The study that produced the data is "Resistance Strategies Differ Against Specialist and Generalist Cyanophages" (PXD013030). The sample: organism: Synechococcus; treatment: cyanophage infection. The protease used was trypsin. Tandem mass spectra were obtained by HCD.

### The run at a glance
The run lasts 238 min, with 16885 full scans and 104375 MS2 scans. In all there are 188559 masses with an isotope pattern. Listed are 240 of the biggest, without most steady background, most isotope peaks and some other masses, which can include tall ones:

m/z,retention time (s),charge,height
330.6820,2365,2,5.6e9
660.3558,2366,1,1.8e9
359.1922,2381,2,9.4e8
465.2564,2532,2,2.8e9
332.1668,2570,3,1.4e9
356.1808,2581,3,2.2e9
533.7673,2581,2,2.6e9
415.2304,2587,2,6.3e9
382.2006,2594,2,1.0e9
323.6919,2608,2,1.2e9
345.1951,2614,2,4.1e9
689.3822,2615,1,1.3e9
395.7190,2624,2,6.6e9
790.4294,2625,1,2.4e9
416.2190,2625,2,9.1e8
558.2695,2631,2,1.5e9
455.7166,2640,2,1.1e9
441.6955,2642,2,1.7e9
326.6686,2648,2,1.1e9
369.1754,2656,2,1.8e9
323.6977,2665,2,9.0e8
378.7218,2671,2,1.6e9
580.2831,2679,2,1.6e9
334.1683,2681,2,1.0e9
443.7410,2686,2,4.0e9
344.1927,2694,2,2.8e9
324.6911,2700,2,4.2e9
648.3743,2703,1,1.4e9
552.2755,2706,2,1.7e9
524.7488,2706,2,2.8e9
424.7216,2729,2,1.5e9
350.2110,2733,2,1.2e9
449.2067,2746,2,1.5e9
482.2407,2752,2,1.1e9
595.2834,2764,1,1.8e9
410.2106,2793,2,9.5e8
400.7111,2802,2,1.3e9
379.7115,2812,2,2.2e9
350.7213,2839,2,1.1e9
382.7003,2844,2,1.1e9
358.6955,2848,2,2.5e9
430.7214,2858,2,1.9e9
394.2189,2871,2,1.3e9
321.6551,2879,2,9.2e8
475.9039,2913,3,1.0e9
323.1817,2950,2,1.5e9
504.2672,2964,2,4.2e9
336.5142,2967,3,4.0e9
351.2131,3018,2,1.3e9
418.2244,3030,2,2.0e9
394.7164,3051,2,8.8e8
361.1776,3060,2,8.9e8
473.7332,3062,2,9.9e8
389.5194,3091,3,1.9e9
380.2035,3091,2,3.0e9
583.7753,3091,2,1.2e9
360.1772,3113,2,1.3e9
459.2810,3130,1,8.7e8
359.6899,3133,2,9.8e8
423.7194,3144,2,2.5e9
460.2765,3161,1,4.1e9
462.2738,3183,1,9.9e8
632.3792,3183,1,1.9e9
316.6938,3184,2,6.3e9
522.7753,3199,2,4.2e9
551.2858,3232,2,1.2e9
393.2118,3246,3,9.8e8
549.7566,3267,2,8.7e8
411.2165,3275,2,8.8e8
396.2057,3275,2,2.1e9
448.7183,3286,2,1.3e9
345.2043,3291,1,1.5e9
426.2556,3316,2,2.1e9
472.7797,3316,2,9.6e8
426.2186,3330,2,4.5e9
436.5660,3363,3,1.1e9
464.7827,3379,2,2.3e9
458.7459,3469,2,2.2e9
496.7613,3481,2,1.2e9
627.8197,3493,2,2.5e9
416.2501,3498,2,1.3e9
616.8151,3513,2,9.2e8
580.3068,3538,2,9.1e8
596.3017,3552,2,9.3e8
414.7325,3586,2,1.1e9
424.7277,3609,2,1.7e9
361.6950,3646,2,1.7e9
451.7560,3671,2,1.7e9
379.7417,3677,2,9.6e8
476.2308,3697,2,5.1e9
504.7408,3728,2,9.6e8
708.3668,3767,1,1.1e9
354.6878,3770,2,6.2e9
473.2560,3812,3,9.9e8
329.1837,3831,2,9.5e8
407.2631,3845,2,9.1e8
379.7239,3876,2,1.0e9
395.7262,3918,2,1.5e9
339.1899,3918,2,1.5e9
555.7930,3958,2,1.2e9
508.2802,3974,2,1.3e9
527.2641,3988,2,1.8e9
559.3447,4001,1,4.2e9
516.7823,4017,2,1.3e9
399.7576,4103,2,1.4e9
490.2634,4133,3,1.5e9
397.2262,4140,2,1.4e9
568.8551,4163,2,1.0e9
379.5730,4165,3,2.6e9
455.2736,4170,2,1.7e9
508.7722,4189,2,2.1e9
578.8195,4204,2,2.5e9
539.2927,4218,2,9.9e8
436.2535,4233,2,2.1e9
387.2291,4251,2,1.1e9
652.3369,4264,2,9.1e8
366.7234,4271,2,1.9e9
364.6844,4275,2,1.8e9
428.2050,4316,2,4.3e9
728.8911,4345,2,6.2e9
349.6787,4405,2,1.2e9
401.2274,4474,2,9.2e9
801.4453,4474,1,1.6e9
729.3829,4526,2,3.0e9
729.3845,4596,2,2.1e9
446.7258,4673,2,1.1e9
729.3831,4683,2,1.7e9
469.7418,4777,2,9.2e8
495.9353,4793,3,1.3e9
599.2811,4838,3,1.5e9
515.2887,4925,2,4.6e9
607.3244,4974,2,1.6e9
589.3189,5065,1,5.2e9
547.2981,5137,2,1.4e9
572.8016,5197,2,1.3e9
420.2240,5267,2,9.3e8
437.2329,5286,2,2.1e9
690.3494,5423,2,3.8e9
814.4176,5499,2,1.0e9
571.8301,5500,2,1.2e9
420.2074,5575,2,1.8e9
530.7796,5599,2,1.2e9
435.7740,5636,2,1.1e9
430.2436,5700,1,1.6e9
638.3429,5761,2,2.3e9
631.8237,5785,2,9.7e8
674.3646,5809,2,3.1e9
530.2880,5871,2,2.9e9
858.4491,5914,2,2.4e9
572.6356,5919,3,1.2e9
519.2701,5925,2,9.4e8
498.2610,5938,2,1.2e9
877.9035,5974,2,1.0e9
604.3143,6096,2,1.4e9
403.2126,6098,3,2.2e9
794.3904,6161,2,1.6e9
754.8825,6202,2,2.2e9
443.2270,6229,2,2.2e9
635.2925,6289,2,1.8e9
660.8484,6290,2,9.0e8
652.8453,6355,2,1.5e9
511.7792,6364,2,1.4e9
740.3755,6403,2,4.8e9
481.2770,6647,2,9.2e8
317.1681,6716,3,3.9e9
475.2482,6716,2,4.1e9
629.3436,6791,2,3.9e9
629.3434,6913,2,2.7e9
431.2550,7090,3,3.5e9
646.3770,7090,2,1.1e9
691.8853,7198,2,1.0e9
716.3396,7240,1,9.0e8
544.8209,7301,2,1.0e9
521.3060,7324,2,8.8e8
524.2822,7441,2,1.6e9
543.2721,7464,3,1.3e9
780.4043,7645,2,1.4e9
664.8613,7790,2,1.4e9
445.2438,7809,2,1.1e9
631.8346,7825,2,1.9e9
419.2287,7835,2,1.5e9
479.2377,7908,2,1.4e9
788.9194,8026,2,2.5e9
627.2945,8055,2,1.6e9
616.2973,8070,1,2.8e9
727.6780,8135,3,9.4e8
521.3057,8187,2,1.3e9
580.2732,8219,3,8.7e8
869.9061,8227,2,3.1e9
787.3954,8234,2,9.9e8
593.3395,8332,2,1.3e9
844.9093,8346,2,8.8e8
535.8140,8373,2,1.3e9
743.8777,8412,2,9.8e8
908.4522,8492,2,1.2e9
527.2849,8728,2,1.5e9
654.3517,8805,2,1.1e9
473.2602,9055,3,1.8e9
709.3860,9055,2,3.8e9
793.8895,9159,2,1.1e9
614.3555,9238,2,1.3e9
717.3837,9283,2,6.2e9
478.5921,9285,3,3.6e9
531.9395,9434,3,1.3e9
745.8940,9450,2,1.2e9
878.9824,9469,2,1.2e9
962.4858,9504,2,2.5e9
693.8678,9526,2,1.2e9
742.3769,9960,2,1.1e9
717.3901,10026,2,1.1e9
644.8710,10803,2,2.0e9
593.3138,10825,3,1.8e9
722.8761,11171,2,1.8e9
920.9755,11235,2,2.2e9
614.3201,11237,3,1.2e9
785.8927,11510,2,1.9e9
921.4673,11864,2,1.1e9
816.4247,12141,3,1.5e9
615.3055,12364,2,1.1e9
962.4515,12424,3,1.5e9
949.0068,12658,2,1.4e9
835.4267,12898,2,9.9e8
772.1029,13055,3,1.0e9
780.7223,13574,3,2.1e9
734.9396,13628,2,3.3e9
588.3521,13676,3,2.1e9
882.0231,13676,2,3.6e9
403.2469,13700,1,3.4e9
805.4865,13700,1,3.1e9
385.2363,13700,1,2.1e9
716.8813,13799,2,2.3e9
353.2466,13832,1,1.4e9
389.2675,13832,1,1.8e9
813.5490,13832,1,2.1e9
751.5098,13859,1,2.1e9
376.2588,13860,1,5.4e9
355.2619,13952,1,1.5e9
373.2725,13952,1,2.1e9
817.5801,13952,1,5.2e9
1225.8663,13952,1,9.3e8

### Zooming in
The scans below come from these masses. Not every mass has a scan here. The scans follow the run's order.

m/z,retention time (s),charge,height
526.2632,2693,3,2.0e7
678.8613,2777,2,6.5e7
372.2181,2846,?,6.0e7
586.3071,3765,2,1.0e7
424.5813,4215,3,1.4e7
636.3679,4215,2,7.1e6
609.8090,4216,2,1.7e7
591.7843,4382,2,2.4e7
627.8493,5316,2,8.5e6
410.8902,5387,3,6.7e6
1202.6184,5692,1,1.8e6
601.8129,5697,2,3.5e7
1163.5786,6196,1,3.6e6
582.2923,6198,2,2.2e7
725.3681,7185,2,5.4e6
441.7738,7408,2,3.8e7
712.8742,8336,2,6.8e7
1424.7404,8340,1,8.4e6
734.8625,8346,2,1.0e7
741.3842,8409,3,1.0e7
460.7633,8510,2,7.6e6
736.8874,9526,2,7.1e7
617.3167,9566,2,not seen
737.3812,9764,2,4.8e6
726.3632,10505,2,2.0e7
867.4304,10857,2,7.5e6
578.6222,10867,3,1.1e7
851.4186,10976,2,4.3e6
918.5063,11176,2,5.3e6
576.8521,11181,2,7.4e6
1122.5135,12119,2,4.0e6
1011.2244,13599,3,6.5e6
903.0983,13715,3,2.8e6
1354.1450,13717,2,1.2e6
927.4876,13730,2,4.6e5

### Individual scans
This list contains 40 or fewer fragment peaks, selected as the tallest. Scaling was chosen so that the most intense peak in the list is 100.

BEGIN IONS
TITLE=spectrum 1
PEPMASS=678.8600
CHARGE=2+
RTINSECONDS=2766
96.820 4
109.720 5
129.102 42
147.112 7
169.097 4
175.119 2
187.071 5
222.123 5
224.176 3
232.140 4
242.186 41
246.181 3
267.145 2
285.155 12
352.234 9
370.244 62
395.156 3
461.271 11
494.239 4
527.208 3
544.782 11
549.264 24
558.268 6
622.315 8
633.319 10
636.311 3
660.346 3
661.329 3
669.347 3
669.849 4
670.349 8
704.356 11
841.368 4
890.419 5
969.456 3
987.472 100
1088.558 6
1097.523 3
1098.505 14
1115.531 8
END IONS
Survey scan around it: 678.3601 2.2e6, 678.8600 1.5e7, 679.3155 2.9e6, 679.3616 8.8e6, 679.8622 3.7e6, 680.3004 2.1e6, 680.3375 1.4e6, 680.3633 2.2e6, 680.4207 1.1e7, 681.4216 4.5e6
Peak labels:
y1 +K: 147.112
y2 +V: 246.181
y4 +SQ: 461.271
y6 +GD: 633.319
y7 +A: 704.356
y9 +GE: 890.419
y10 +P: 987.472
y10++: 494.239
y11 +Q: 1115.531
y11++: 558.268
y12++ +K: 622.315
b2 +LK: 242.186
b3 +Q: 370.244
y1-H2O: 129.102
y10-H2O: 969.456
y11-H2O: 1097.523
y11-NH3: 1098.505
y11-H2O++: 549.264
b2-H2O: 224.176
b3-H2O: 352.234
precursor-H2O++: 669.849
precursor-NH3++: 670.349
int. GE: 187.071
int. PGEAGD: 527.208
Possible sequences:
  LKQPGEAGDSQVK (prob. 99%)

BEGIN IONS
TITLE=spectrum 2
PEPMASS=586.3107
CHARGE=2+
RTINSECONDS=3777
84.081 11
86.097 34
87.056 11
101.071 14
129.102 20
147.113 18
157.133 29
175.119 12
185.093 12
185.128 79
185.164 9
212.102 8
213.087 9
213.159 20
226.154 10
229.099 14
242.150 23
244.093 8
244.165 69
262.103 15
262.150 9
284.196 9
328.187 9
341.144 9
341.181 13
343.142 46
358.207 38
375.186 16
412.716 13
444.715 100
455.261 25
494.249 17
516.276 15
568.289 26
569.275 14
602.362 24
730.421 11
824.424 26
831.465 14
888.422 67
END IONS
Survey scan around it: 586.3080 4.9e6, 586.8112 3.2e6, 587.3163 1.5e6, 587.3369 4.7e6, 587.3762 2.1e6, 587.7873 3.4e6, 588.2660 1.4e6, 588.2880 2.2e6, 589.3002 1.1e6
Peak labels:
y1 +K: 147.113
y5: 516.276
y8 +PQM[+15.9949]: 888.422
y8++: 444.715
y9++ +V: 494.249
b2 +AL: 185.128
b3 +V: 284.196
y1-H2O: 129.102
y8-CH4SO: 824.424
y8-CH4SO++: 412.716
a2: 157.133
imm. K-NH3: 84.081
imm. L/I: 86.097
imm. Q: 101.071
Possible sequences:
  ALVPQM[+15.9949]PQGSK (prob. 90%)

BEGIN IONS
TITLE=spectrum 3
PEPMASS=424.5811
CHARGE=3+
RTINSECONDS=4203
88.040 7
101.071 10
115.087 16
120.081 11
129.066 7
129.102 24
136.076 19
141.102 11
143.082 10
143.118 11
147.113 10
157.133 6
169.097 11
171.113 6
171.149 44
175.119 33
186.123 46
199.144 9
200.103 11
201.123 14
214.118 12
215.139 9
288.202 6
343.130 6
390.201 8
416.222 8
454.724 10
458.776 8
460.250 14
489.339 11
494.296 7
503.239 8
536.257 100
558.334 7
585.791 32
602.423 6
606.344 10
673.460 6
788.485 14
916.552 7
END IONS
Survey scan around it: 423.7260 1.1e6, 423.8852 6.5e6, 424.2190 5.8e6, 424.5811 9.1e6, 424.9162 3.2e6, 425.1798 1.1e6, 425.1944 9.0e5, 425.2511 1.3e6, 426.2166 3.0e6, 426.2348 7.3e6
Peak labels:
y1 +K: 147.113
y4 +TLK: 489.339
y5 +I: 602.423
y6 +A: 673.460
y7 +N[+0.9840]: 788.485
y9 +GA: 916.552
y9++: 458.776
y10++ +A: 494.296
b2 +NV: 214.118
y1-H2O: 129.102
a2: 186.123
int. AAG: 200.103
Possible sequences:
  NVAAGAN[+0.9840]AITLKK (prob. 99%)

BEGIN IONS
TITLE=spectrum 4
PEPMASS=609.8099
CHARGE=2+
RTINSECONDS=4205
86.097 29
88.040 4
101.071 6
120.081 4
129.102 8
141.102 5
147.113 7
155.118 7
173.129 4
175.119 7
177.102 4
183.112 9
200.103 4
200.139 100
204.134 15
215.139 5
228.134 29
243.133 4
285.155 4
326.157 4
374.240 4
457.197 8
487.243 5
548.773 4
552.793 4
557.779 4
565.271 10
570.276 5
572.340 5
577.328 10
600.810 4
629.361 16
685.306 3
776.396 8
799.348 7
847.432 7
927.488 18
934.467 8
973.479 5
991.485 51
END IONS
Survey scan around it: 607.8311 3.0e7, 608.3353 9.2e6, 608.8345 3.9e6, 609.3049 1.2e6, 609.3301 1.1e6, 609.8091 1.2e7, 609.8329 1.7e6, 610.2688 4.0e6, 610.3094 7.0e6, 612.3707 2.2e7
Peak labels:
y1 +K: 147.113
y2 +G: 204.134
y4 +GL: 374.240
y6 +PT: 572.340
y7 +G: 629.361
y8 +M[+15.9949]: 776.396
y9 +A: 847.432
y10 +S: 934.467
y11 +G: 991.485
y12++ +I: 552.793
b2 +NI: 228.134
b3 +G: 285.155
y1-H2O: 129.102
y11-CH4SO: 927.488
y11-H2O: 973.479
y11-H2O++: 487.243
a2: 200.139
precursor-H2O++: 600.810
imm. L/I: 86.097
Possible sequences:
  NIGSAM[+15.9949]GPTGLGK (prob. 99%)

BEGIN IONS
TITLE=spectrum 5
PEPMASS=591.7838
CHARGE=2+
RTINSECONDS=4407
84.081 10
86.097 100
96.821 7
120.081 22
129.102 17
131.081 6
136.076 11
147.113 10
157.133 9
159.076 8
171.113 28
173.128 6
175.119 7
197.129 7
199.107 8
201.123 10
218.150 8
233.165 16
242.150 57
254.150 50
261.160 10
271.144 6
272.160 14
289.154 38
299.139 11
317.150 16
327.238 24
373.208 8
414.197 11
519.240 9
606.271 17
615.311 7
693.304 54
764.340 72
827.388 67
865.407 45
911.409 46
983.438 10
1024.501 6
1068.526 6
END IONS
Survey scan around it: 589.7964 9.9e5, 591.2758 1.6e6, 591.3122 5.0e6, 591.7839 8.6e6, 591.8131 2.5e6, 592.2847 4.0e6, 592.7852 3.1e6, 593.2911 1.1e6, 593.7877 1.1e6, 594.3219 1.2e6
Peak labels:
y1 +K: 147.113
y2 +A: 218.150
y5 +GDE: 519.240
y6 +S: 606.271
y7 +S: 693.304
y8 +A: 764.340
y9 +F: 911.409
y10 +L: 1024.501
b2 +GT: 159.076
b3 +L: 272.160
y1-H2O: 129.102
y2-NH3: 201.123
b3-H2O: 254.150
a2: 131.081
int. LF-CO: 233.165
int. LF: 261.160
imm. K-NH3: 84.081
imm. L/I: 86.097
imm. F: 120.081
Possible sequences:
  GTLFASSGDEAK (prob. 99%)
Probable second peptide in the scan: IGAIPDQNPEK [z=2] - b2 171.113, b3 242.150, y3 373.208, y5 615.311, y7 827.388, y10 1068.526

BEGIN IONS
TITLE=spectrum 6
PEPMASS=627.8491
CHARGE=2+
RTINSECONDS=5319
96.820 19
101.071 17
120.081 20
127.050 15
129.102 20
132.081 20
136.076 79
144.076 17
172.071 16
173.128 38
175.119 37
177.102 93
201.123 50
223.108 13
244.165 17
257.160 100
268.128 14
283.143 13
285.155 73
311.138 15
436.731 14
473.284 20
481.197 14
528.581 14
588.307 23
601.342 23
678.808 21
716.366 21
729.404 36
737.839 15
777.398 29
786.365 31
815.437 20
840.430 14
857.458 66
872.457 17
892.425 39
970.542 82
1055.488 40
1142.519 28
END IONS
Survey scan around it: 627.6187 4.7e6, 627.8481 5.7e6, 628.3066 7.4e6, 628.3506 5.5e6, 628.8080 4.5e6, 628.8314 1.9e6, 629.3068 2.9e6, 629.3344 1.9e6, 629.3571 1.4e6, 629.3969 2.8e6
Peak labels:
y1 +R: 175.119
y4 +AQV: 473.284
y5 +Q: 601.342
y6 +Q: 729.404
y7 +Q: 857.458
y8 +L: 970.542
b1 +[+57.0215]-N: 172.071
b2 +L: 285.155
y7-NH3: 840.430
b2-NH3: 268.128
a1: 144.076
a2: 257.160
imm. Q: 101.071
Possible sequences:
  [+57.0215]-NLLQQQAQVR (prob. 80%)
  other (prob. 20%)

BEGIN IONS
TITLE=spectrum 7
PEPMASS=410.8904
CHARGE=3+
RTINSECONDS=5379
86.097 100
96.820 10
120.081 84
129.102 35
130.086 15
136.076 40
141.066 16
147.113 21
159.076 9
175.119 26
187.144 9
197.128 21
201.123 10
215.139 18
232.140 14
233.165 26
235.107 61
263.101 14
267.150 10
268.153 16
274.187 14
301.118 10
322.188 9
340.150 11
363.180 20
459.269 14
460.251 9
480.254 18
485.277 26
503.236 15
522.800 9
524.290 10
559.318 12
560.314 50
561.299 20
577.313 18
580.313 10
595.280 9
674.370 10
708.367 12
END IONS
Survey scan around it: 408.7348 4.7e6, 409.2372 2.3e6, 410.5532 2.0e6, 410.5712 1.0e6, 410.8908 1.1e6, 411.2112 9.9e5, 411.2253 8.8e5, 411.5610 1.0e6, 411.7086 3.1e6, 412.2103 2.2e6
Peak labels:
y1 +K: 147.113
y6: 674.370
y9++ +LEK: 522.800
y10++ +D: 580.313
y1-H2O: 129.102
y1-NH3: 130.086
a2: 159.076
imm. L/I: 86.097
Possible sequences:
  ADLEKLEN[+0.9840]GIK (prob. 75%)
  other (prob. 25%)

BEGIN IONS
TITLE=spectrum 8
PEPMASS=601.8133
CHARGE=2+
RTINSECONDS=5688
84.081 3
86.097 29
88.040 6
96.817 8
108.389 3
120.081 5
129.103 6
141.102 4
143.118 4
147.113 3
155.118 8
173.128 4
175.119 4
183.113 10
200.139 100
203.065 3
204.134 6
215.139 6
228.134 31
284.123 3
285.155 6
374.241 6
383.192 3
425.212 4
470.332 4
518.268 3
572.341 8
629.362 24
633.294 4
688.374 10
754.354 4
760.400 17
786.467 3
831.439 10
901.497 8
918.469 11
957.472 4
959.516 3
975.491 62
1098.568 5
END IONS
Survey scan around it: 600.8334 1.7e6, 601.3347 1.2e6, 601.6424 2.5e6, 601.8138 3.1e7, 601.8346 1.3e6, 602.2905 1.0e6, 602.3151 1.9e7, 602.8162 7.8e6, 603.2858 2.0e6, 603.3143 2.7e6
Compared with scan 4, the neutral mass is about 15.99 Da lighter. Shared peaks include scan 4's b2, b3, y1, y2, y4, y6 and y7. Shifted by that mass: scan 4's y8 to 760.400, y9 to 831.439, y10 to 918.469, y11 to 975.491.
Peak labels:
y1 +K: 147.113
y2 +G: 204.134
y4 +GL: 374.241
y6 +PT: 572.341
y7 +G: 629.362
y8 +M: 760.400
y9 +A: 831.439
y10 +S: 918.469
y11 +G: 975.491
b2 +NI: 228.134
b3 +G: 285.155
y1-H2O: 129.103
y11-H2O: 957.472
b5-H2O: 425.212
a2: 200.139
imm. K-NH3: 84.081
imm. L/I: 86.097
Possible sequences:
  NIGSAMGPTGLGK (prob. 99%)

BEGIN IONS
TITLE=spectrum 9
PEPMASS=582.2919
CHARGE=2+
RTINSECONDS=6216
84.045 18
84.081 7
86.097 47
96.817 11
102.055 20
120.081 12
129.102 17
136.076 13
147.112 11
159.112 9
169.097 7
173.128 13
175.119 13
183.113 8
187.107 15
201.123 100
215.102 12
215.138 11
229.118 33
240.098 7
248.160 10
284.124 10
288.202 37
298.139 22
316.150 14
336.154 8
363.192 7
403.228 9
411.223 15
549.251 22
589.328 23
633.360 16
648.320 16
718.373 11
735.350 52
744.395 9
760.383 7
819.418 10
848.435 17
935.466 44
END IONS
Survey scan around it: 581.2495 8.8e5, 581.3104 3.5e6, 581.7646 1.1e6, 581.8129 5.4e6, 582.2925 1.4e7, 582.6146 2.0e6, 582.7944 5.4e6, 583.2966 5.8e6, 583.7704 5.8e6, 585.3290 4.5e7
Peak labels:
y1 +K: 147.112
y5: 549.251
y6 +V: 648.320
y7 +S: 735.350
y8 +L: 848.435
y9 +S: 935.466
b2 +DL: 229.118
b3 +S: 316.150
y1-H2O: 129.102
b3-H2O: 298.139
b4-H2O: 411.223
a2: 201.123
int. SV-CO: 159.112
int. SV-H2O: 169.097
int. SV: 187.107
imm. E-H2O: 84.045
imm. K-NH3: 84.081
imm. L/I: 86.097
imm. E: 102.055
Possible sequences:
  DLSLSVGETDK (prob. 99%)

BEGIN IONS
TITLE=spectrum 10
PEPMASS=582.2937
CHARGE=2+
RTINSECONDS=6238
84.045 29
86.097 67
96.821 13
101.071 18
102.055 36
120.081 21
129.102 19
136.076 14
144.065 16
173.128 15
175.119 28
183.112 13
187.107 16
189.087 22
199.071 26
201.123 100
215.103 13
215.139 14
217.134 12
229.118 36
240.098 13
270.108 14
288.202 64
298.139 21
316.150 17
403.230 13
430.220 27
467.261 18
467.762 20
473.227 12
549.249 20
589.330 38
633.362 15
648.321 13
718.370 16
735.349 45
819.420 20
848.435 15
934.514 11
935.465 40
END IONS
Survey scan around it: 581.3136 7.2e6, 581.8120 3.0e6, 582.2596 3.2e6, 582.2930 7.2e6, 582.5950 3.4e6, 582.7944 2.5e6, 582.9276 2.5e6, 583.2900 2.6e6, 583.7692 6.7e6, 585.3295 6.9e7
Same precursor as scan 9 and at about the same time. The peaks in common include that scan's b2, b3, y5, y6, y7, y8 and y9.
Peak labels:
y5: 549.249
y6 +V: 648.321
y7 +S: 735.349
y8 +L: 848.435
y9 +S: 935.465
b2 +DL: 229.118
b3 +S: 316.150
y1-H2O: 129.102
b3-H2O: 298.139
a2: 201.123
imm. E-H2O: 84.045
imm. L/I: 86.097
imm. E: 102.055
Possible sequences:
  DLSLSVGETDK (prob. 99%)

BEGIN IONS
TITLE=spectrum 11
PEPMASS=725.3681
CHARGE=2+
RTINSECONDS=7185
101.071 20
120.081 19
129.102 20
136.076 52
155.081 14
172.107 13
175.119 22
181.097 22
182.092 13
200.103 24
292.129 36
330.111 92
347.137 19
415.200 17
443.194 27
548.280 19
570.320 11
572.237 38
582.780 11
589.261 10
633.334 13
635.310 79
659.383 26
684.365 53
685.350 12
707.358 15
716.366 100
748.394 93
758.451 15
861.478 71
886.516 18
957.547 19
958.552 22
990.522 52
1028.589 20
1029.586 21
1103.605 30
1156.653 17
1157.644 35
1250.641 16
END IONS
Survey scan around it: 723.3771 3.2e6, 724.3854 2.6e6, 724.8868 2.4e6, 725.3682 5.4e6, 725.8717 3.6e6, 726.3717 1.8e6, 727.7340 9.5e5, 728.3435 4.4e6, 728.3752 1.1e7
Peak labels:
y1 +R: 175.119
y5: 548.280
y6 +S: 635.310
y7 +L: 748.394
y8 +I: 861.478
y9 +E: 990.522
y10 +L: 1103.605
y11 +M[+15.9949]: 1250.641
b2 +QA: 200.103
b3 +M[+15.9949]: 347.137
b5 +LE: 589.261
b2-H2O: 182.092
b3-NH3: 330.111
b4-NH3: 443.194
b5-NH3: 572.237
a1: 101.071
a2: 172.107
precursor-H2O++: 716.366
Possible sequences:
  QAM[+15.9949]LEILSTNTGR (prob. 99%)
Probable second peptide in the scan: YQQAAQVAQALTR [z=2] - b2 292.129, y6 659.383, y7 758.451, y9 957.547, y10 1028.589

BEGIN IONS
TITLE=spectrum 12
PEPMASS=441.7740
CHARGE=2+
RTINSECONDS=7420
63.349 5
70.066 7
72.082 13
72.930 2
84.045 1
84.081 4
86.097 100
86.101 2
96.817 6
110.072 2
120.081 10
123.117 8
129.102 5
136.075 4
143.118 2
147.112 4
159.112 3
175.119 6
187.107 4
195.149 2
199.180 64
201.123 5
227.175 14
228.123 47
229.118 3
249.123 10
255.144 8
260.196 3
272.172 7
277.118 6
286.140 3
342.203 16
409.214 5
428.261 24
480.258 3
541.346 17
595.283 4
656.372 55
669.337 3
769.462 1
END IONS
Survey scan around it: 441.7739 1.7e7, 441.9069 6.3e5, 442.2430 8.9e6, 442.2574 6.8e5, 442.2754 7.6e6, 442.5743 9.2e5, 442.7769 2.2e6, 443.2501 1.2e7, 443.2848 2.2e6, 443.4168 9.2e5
Peak labels:
y1 +R: 175.119
y2 +P: 272.172
y4 +GV: 428.261
y5 +I: 541.346
y6 +D: 656.372
y7 +I: 769.462
b2 +LI: 227.175
b3 +D: 342.203
y2-NH3: 255.144
a2: 199.180
int. ID-CO: 201.123
int. ID: 229.118
int. DIG: 286.140
imm. P: 70.066
imm. V: 72.082
imm. L/I: 86.097
Possible sequences:
  LIDIGVPR (prob. 99%)

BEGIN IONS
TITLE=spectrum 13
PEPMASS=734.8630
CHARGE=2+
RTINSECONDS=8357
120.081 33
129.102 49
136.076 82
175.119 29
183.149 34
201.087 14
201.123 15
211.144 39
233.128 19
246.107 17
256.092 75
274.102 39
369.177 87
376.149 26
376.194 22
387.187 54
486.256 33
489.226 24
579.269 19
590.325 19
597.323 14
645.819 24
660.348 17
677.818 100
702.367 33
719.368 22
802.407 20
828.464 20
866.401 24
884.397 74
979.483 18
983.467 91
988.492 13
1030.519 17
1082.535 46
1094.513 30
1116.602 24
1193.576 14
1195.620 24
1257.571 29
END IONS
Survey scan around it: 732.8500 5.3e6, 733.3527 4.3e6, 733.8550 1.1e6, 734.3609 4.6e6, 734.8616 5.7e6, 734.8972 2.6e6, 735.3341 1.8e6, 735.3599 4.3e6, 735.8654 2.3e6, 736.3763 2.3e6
Peak labels:
y1 +R: 175.119
y3 +SN: 376.194
y5 +TI: 590.325
y6 +E: 719.368
y7 +M[+15.9949]: 866.401
y8 +L: 979.483
y9 +D: 1094.513
y10 +Y: 1257.571
y11++ +P: 677.818
b2 +LP: 211.144
y7-CH4SO: 802.407
y9-CH4SO: 1030.519
y10-CH4SO: 1193.576
y11-CH4SO++: 645.819
a2: 183.149
int. PYD: 376.149
imm. Y: 136.076
Possible sequences:
  LPYDLM[+15.9949]ETISNR picked at isotope +1 (prob. 99%)

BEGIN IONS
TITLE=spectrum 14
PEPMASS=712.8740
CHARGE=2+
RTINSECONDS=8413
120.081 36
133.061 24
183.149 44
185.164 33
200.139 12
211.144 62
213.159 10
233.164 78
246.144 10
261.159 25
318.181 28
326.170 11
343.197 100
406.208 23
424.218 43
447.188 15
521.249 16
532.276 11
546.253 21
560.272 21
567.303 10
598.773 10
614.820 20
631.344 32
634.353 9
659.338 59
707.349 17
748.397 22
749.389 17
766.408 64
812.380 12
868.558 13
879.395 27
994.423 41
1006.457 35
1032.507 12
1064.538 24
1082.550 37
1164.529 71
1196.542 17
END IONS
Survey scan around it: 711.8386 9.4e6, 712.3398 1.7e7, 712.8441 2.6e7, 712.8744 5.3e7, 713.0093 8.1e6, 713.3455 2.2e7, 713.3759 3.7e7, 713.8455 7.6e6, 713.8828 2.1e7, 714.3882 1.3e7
Peak labels:
y1 +N: 133.061
y2 +L: 246.144
y3 +P: 343.197
y8: 766.408
b2 +LP: 211.144
b5 +EGY: 560.272
b6 +V: 659.338
b11: 1082.550
y3-NH3: 326.170
y8-H2O: 748.397
y8-NH3: 749.389
b11-H2O: 1064.538
a2: 183.149
a5: 532.276
a6: 631.344
int. PPAGT: 424.218
int. PEGY: 447.188
int. PEGYV: 546.253
Possible sequences:
  LPEGYVPPAGTPLN (prob. 90%)
Probable second peptide in the scan: FIGLDGDSVTMNR [z=2] - b2 261.159, b3 318.181, y4 521.249, y6 707.349, y8 879.395, y9 994.423, y11 1164.529

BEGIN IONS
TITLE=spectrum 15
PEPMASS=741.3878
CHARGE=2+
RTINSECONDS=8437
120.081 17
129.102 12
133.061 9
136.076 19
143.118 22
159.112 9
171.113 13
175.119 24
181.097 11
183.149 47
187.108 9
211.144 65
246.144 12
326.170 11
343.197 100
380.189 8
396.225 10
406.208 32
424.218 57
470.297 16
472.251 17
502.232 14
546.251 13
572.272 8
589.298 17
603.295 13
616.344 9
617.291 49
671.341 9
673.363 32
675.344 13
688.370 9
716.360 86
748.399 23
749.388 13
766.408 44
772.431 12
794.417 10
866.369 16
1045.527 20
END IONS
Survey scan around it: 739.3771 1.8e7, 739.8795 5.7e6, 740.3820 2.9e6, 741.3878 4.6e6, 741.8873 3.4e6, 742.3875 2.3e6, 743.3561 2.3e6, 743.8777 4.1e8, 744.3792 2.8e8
Peak labels:
y1 +N: 133.061
y2 +L: 246.144
y3 +P: 343.197
y8: 766.408
b1 +[+57.0215]-L: 171.113
b5: 617.291
b6 +V: 716.360
y3-NH3: 326.170
y8-H2O: 748.399
y8-NH3: 749.388
a1: 143.118
a5: 589.298
int. PL-CO: 183.149
int. PL: 211.144
int. PPAGT: 424.218
int. PEGYV: 546.251
imm. Y: 136.076
Possible sequences:
  [+57.0215]-LPEGYVPPAGTPLN (prob. 30%)
  LPE[+57.0215]GYVPPAGTPLN (prob. 5%)
  other (prob. 65%)
The site of the modification is ambiguous.

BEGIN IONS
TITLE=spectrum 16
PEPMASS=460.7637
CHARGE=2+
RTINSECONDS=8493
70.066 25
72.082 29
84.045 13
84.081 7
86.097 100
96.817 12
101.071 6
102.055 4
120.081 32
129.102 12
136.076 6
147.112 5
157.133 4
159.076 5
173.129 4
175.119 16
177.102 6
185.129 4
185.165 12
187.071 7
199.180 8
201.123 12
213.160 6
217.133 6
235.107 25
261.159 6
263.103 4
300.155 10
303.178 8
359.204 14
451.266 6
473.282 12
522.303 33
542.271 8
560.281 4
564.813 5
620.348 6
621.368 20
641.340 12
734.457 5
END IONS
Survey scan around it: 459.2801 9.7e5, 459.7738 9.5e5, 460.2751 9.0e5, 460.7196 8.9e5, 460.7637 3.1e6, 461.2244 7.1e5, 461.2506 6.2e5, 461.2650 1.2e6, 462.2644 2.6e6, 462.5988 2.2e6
Peak labels:
y1 +R: 175.119
y3 +YL: 451.266
y4 +A: 522.303
y5 +V: 621.368
y6 +L: 734.457
b2 +AD: 187.071
b3 +L: 300.155
a2: 159.076
int. LV-CO: 185.165
int. LV: 213.160
int. AY: 235.107
imm. V: 72.082
imm. L/I: 86.097
imm. Y: 136.076
Possible sequences:
  ADLVAYLR (prob. 99%)

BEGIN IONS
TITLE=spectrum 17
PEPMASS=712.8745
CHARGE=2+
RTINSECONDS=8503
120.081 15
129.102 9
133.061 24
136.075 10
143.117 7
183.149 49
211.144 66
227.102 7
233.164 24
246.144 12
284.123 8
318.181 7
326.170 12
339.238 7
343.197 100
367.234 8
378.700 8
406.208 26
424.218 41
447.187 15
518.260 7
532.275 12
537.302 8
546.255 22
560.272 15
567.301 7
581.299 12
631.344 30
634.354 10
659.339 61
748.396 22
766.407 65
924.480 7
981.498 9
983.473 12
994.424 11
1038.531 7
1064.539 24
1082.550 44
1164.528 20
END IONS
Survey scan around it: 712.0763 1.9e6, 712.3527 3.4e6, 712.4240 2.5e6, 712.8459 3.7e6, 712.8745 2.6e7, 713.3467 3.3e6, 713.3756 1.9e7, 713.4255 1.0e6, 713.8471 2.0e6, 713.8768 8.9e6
The same precursor as scan 14. Recurring here: that scan's b2, b5, b6, b11, y1, y2, y3 and y8.
Peak labels:
y1 +N: 133.061
y2 +L: 246.144
y3 +P: 343.197
y8: 766.407
b2 +LP: 211.144
b5 +EGY: 560.272
b6 +V: 659.339
b9 +PPA: 924.480
b10 +G: 981.498
b11 +T: 1082.550
y3-NH3: 326.170
y8-H2O: 748.396
b11-H2O: 1064.539
a2: 183.149
a5: 532.275
a6: 631.344
int. PE: 227.102
int. PEG: 284.123
int. PPAGT: 424.218
int. PEGY: 447.187
int. PAGTPL: 537.302
int. PEGYV: 546.255
imm. Y: 136.075
Possible sequences:
  LPEGYVPPAGTPLN (prob. 99%)

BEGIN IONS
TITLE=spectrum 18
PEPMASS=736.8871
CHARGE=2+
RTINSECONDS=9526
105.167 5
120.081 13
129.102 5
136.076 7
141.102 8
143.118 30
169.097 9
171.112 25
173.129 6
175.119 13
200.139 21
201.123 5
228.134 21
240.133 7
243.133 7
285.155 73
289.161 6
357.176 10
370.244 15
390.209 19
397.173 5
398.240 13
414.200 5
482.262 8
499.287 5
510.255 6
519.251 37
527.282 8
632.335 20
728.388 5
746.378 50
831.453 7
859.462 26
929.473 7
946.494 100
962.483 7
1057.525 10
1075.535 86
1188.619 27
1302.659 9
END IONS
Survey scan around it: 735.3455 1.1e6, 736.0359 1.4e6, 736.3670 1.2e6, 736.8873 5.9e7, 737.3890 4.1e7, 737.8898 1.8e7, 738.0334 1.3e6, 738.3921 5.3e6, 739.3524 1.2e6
Peak labels:
y1 +R: 175.119
y2 +N: 289.161
y3 +T: 390.209
y4 +E: 519.251
y5 +I: 632.335
y6 +N: 746.378
y7 +L: 859.462
y8 +S: 946.494
y9 +E: 1075.535
y10 +L: 1188.619
y11 +N: 1302.659
b2 +GL: 171.112
b3 +N: 285.155
b4 +L: 398.240
b5 +E: 527.282
y8-NH3: 929.473
y9-H2O: 1057.525
b5-NH3: 510.255
a2: 143.118
a4: 370.244
a5: 499.287
int. SL-CO: 173.129
int. LN-CO: 200.139
int. SL: 201.123
int. LN: 228.134
int. LE: 243.133
int. NLE: 357.176
Possible sequences:
  GLNLESLNIETNR (prob. 99%)

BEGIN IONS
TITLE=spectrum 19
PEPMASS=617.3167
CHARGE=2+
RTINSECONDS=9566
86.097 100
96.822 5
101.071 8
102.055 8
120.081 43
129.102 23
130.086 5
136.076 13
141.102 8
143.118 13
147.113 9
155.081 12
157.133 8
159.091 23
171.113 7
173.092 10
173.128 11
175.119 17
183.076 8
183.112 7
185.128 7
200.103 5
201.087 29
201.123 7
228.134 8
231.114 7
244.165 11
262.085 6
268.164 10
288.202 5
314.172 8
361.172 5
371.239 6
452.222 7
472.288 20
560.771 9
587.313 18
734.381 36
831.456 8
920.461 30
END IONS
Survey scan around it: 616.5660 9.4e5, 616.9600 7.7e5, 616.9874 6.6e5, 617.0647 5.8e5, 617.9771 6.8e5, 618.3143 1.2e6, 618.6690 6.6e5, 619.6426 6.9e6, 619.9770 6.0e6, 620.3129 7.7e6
Peak labels:
y1 +R: 175.119
y3 +PV: 371.239
y4 +T: 472.288
y5 +D: 587.313
y6 +F: 734.381
y7 +W: 920.461
b2 +EA: 201.087
b3 +I: 314.172
y7-NH3++: 452.222
b2-H2O: 183.076
a1: 102.055
a2: 173.092
int. AI-CO: 157.133
int. AI: 185.128
imm. L/I: 86.097
imm. F: 120.081
imm. W: 159.091
Possible sequences:
  EAIWFDTPVR (prob. 99%)

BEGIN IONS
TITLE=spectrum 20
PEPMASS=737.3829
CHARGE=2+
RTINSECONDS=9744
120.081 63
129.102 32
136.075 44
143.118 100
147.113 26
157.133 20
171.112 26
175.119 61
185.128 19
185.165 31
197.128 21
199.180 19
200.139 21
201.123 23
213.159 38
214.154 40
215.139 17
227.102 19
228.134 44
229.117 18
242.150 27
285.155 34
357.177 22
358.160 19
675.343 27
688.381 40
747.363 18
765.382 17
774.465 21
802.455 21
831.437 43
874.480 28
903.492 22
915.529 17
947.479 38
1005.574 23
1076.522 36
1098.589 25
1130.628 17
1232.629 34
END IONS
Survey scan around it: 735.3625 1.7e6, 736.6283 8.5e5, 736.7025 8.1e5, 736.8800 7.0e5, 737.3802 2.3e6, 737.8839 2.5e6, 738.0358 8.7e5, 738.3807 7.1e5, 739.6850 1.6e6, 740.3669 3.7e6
Compared with scan 18, the neutral mass is about 0.99 Da heavier. The peaks in common include scan 18's b2, b3 and y1. Moved by the same mass: that scan's y6 to 747.363, y8 to 947.479, y9 to 1076.522.
Peak labels:
y1 +R: 175.119
y6: 747.363
y8 +SL: 947.479
y9 +E: 1076.522
b2 +GL: 171.112
b3 +N: 285.155
a2: 143.118
int. NLE: 357.177
Possible sequences:
  GLNLESLNIETN[+0.9840]R (prob. 75%)
  GLNLESLN[+0.9840]IETNR (prob. 20%)
The site of the modification is ambiguous.

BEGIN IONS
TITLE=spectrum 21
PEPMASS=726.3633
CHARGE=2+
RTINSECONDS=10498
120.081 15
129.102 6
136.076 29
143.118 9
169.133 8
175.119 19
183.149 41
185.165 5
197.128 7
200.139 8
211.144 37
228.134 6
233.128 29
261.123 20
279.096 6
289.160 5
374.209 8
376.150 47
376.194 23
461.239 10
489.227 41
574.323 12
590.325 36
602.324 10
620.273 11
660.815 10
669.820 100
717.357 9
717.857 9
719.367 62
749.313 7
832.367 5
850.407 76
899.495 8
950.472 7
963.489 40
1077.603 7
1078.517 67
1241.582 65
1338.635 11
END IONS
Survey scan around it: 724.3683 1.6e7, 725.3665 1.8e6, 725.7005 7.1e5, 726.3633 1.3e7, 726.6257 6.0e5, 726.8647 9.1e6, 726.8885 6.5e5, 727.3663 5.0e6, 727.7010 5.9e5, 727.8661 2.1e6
Peak labels:
y1 +R: 175.119
y2 +N: 289.160
y3 +S: 376.194
y5 +TI: 590.325
y6 +E: 719.367
y7 +M: 850.407
y8 +L: 963.489
y9 +D: 1078.517
y10 +Y: 1241.582
y11 +P: 1338.635
y11++: 669.820
b2 +LP: 211.144
b3 +Y: 374.209
y11-H2O++: 660.815
a2: 183.149
precursor-H2O++: 717.357
int. PY-CO: 233.128
int. PY: 261.123
int. YD: 279.096
int. PYD: 376.150
int. PYDLM: 620.273
int. PYDLME: 749.313
imm. Y: 136.076
precursor-H2O++ 13C: 717.857
Possible sequences:
  LPYDLMETISNR (prob. 99%)

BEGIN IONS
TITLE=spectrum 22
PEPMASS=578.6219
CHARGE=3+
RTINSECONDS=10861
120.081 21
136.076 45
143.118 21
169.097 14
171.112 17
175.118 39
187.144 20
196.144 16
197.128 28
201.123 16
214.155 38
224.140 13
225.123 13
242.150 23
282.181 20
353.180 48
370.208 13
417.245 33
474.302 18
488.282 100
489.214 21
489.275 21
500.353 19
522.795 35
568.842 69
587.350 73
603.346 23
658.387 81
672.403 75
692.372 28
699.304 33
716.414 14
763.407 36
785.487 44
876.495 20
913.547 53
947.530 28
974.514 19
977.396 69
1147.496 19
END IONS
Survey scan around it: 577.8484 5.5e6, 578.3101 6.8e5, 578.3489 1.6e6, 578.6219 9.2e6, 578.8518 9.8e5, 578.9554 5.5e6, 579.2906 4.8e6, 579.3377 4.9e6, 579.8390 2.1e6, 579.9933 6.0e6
Peak labels:
y1 +R: 175.118
y3 +IE: 417.245
y4 +A: 488.282
y5 +V: 587.350
y6 +A: 658.387
b6: 699.304
b8 +YD: 977.396
b10 +VA: 1147.496
int. AVA: 242.150
imm. F: 120.081
imm. Y: 136.076
Possible sequences:
  FGHDELYDVAVAIER (prob. 99%)

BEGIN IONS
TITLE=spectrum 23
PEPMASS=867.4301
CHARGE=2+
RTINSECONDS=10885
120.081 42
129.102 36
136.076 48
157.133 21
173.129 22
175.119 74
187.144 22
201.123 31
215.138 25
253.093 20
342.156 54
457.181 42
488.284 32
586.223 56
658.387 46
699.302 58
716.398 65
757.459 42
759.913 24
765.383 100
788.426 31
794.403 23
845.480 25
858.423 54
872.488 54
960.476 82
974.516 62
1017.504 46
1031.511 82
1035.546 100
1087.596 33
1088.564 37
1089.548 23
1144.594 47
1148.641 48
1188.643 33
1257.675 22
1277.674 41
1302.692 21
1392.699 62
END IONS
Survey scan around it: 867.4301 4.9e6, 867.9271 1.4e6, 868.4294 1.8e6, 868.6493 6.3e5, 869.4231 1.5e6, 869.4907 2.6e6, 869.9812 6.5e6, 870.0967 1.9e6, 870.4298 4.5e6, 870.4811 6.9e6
Same neutral mass as scan 22, in a different charge state and at about the same time. Shared peaks include scan 22's b6, y1, y4 and y6.
Peak labels:
y1 +R: 175.119
y4 +AIE: 488.284
y6 +AV: 658.387
y7 +V: 757.459
y8 +D: 872.488
y9 +Y: 1035.546
y10 +L: 1148.641
y11 +E: 1277.674
y12 +D: 1392.699
y13++ +H: 765.383
b3 +FGH: 342.156
b4 +D: 457.181
b5 +E: 586.223
b6 +L: 699.302
precursor-H2O++: 858.423
int. HD: 253.093
imm. F: 120.081
imm. Y: 136.076
Possible sequences:
  FGHDELYDVAVAIER (prob. 99%)

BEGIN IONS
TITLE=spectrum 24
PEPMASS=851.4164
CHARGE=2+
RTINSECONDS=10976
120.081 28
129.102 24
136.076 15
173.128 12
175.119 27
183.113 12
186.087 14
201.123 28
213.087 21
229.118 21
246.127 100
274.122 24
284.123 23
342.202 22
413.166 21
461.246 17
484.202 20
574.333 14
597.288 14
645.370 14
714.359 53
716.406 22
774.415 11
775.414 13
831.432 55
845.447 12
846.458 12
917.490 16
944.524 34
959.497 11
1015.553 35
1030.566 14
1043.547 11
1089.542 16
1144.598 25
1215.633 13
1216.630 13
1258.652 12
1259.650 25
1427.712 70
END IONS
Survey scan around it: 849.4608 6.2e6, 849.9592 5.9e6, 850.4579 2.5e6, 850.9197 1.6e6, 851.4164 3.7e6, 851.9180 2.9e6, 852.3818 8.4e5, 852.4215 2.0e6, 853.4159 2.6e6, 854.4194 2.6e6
Peak labels:
y1 +R: 175.119
y5: 461.246
y6 +L: 574.333
y7 +A: 645.370
y8 +A: 716.406
y9 +D: 831.432
y10 +I: 944.524
y11 +A: 1015.553
y12 +E: 1144.598
y13 +A: 1215.633
y15 +PD: 1427.712
y15++: 714.359
b2 +C[+57.0215]L: 274.122
a2: 246.127
int. ID-CO: 201.123
int. PD: 213.087
int. ID: 229.118
int. PDA: 284.123
int. PDAE: 413.166
int. PDAEA: 484.202
int. PDAEAI: 597.288
y13 13C: 1216.630
Possible sequences:
  C[+57.0215]LPDAEAIDAALATGGR picked at isotope +1 (prob. 99%)

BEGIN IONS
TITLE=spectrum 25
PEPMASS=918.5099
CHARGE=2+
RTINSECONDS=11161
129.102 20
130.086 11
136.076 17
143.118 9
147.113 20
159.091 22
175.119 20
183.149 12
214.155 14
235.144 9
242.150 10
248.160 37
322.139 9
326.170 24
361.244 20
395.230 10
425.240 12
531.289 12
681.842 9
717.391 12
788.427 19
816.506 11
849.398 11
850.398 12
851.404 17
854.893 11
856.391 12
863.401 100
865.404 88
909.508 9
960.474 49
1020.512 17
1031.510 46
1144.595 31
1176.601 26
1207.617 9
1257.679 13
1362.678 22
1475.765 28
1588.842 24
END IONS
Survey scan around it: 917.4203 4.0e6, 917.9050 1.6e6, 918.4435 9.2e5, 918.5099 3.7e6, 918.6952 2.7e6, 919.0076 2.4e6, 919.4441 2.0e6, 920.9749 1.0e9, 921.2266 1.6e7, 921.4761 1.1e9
Peak labels:
y1 +K: 147.113
y2 +T: 248.160
y3 +I: 361.244
b4: 395.230
b10: 1020.512
b12 +GV: 1176.601
b13 +W: 1362.678
b13++: 681.842
b14 +L: 1475.765
b15 +I: 1588.842
y1-H2O: 129.102
y1-NH3: 130.086
int. VAA: 242.150
imm. W: 159.091
Possible sequences:
  [-17.0265]-QLVAAGERPDGVWLITK (prob. 90%)

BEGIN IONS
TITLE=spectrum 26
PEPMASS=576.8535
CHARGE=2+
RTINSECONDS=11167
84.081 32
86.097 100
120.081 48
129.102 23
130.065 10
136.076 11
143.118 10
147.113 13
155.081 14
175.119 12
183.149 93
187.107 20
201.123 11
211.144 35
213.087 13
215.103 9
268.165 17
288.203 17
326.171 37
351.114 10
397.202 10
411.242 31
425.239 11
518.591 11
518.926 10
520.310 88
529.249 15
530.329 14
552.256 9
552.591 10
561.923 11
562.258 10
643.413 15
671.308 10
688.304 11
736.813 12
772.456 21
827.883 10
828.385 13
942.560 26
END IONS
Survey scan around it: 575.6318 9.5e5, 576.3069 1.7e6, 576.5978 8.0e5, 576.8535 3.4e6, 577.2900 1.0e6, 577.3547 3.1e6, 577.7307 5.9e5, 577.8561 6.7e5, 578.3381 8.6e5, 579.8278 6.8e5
Peak labels:
y1 +R: 175.119
y2 +I: 288.203
y4 +IE: 530.329
y5 +I: 643.413
y6 +E: 772.456
y8 +GL: 942.560
y9++ +P: 520.310
b2 +LP: 211.144
b3 +G: 268.165
a2: 183.149
int. PG: 155.081
imm. L/I: 86.097
Possible sequences:
  LPGLEIIEIR (prob. 99%)

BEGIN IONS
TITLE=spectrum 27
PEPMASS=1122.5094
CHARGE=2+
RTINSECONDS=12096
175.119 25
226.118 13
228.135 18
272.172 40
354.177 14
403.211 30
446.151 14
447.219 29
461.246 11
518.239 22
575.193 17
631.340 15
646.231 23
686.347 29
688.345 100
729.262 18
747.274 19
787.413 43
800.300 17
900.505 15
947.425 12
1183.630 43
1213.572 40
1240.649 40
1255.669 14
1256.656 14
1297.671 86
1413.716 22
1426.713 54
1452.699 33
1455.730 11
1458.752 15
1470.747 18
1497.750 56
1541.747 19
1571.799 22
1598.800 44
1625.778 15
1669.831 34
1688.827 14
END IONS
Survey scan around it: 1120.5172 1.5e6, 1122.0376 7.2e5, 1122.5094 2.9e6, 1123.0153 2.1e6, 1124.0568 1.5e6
Peak labels:
y1 +R: 175.119
y2 +P: 272.172
y3 +M: 403.211
y4 +D: 518.239
y6 +GL: 688.345
y7 +V: 787.413
y10 +PWL: 1183.630
y11 +G: 1240.649
y12 +G: 1297.671
y13 +E: 1426.713
y14 +A: 1497.750
y15 +T: 1598.800
y16 +A: 1669.831
b5: 446.151
b6 +E: 575.193
b7 +A: 646.231
b8 +T: 747.274
b8-H2O: 729.262
b9-H2O: 800.300
Possible sequences:
  DSGDAEATAEGGPWLVGLDMPR (prob. 90%)

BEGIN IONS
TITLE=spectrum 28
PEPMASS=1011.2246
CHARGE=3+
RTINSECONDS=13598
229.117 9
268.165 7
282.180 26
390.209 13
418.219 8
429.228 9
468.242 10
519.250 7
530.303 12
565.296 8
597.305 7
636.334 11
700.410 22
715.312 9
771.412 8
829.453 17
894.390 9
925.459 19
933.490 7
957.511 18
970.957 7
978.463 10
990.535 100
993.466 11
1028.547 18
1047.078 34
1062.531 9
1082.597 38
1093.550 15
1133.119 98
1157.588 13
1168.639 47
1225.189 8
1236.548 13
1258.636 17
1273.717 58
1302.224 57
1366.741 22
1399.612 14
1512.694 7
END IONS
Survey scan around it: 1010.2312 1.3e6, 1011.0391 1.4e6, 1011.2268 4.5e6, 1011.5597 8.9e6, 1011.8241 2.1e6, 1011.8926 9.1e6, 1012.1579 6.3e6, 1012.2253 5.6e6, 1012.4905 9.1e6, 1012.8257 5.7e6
Peak labels:
y3 +GWR: 418.219
y14++: 771.412
y18++: 990.535
y19++ +L: 1047.078
y20++ +A: 1082.597
y21++ +T: 1133.119
y22++ +A: 1168.639
y23++ +L: 1225.189
y24++ +P: 1273.717
y25++ +G: 1302.224
y26++ +E: 1366.741
y17-NH3++: 933.490
b3-H2O: 282.180
b5-H2O: 468.242
b6-H2O: 565.296
int. VE: 229.117
int. GPL: 268.165
Possible sequences:
  LSVEGPLATALPVLEGQTLTAGLRPEGWR (prob. 90%)
Probable second peptide in the scan: AGVDLDGSPIPAPM[+15.9949]LALYNEVM[+15.9949]DLESQR [z=3] - y3 390.209, y4 519.250, b10 925.459, y8 993.466, b12 1093.550, y10 1236.548, y11 1399.612, y12 1512.694

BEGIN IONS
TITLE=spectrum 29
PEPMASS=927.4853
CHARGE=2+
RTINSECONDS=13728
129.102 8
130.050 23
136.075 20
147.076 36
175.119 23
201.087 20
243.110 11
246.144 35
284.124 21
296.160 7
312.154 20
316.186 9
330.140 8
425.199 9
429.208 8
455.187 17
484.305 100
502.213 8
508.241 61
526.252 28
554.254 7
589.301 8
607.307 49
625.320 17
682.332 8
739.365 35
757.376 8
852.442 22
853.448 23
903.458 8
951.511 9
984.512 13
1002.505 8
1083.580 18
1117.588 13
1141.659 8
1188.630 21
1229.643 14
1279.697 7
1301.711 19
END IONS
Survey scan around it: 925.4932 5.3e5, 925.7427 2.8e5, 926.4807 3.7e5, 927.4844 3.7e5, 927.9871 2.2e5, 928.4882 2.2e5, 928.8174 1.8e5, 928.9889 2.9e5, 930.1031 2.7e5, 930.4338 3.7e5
Peak labels: no assignments
Possible sequences: not identified

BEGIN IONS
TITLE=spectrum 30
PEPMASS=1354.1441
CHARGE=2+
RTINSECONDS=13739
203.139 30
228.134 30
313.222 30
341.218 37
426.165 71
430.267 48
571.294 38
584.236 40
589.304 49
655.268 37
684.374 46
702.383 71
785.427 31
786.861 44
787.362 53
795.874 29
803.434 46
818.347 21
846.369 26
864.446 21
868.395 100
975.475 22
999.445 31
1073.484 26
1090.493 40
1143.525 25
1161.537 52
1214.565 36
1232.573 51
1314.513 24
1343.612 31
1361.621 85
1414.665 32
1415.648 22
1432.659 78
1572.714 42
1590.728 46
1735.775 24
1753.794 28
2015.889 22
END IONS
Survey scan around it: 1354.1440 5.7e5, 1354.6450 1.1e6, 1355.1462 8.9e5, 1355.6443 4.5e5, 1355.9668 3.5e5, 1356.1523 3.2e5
Peak labels:
y2 +LA: 203.139
y5 +VGA: 430.267
b6: 589.304
b7 +L: 702.383
b8 +T: 803.434
b10 +GD: 975.475
b11 +D: 1090.493
b12 +A: 1161.537
b13 +A: 1232.573
b14 +E: 1361.621
b15 +A: 1432.659
b17 +GT: 1590.728
b18 +Y: 1753.794
b20 +FD: 2015.889
b6-H2O: 571.294
b7-H2O: 684.374
b8-H2O: 785.427
b12-H2O: 1143.525
b13-H2O: 1214.565
b14-H2O: 1343.612
b15-H2O: 1414.665
b17-H2O: 1572.714
b18-H2O: 1735.775
int. VGA: 228.134
int. VGAL: 341.218
int. YFD: 426.165
Possible sequences:
  TVAM[+15.9949]GLLTGDDAAEAGTYFDYVVGALA (prob. 99%)

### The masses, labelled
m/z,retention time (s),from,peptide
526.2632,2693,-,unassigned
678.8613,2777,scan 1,LKQPGEAGDSQVK
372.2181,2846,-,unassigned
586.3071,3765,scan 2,ALVPQM[+15.9949]PQGSK
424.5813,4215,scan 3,NVAAGAN[+0.9840]AITLKK
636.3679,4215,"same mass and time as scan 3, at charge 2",NVAAGAN[+0.9840]AITLKK
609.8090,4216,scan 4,NIGSAM[+15.9949]GPTGLGK
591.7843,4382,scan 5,GTLFASSGDEAK
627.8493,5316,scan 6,[+57.0215]-NLLQQQAQVR (uncertain)
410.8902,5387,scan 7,ADLEKLEN[+0.9840]GIK (uncertain)
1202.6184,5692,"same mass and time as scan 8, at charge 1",NIGSAMGPTGLGK
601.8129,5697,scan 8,NIGSAMGPTGLGK
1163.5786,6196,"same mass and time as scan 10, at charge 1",DLSLSVGETDK
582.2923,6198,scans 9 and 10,DLSLSVGETDK
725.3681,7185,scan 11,QAM[+15.9949]LEILSTNTGR
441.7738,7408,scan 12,LIDIGVPR
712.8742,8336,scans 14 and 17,LPEGYVPPAGTPLN
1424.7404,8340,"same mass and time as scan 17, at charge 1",LPEGYVPPAGTPLN
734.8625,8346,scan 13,LPYDLM[+15.9949]ETISNR picked at isotope +1
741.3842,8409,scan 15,[+57.0215]-LPEGYVPPAGTPLN (only a guess)
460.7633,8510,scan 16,ADLVAYLR
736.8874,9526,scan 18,GLNLESLNIETNR
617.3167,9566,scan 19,EAIWFDTPVR
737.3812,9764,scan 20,GLNLESLNIETN[+0.9840]R (site uncertain)
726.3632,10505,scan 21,LPYDLMETISNR
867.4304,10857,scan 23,FGHDELYDVAVAIER
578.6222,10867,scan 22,FGHDELYDVAVAIER
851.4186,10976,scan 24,C[+57.0215]LPDAEAIDAALATGGR picked at isotope +1
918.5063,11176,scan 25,[-17.0265]-QLVAAGERPDGVWLITK
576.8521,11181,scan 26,LPGLEIIEIR
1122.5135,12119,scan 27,DSGDAEATAEGGPWLVGLDMPR
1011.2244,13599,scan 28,LSVEGPLATALPVLEGQTLTAGLRPEGWR
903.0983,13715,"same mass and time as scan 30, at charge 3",TVAM[+15.9949]GLLTGDDAAEAGTYFDYVVGALA
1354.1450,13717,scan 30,TVAM[+15.9949]GLLTGDDAAEAGTYFDYVVGALA
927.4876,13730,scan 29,unassigned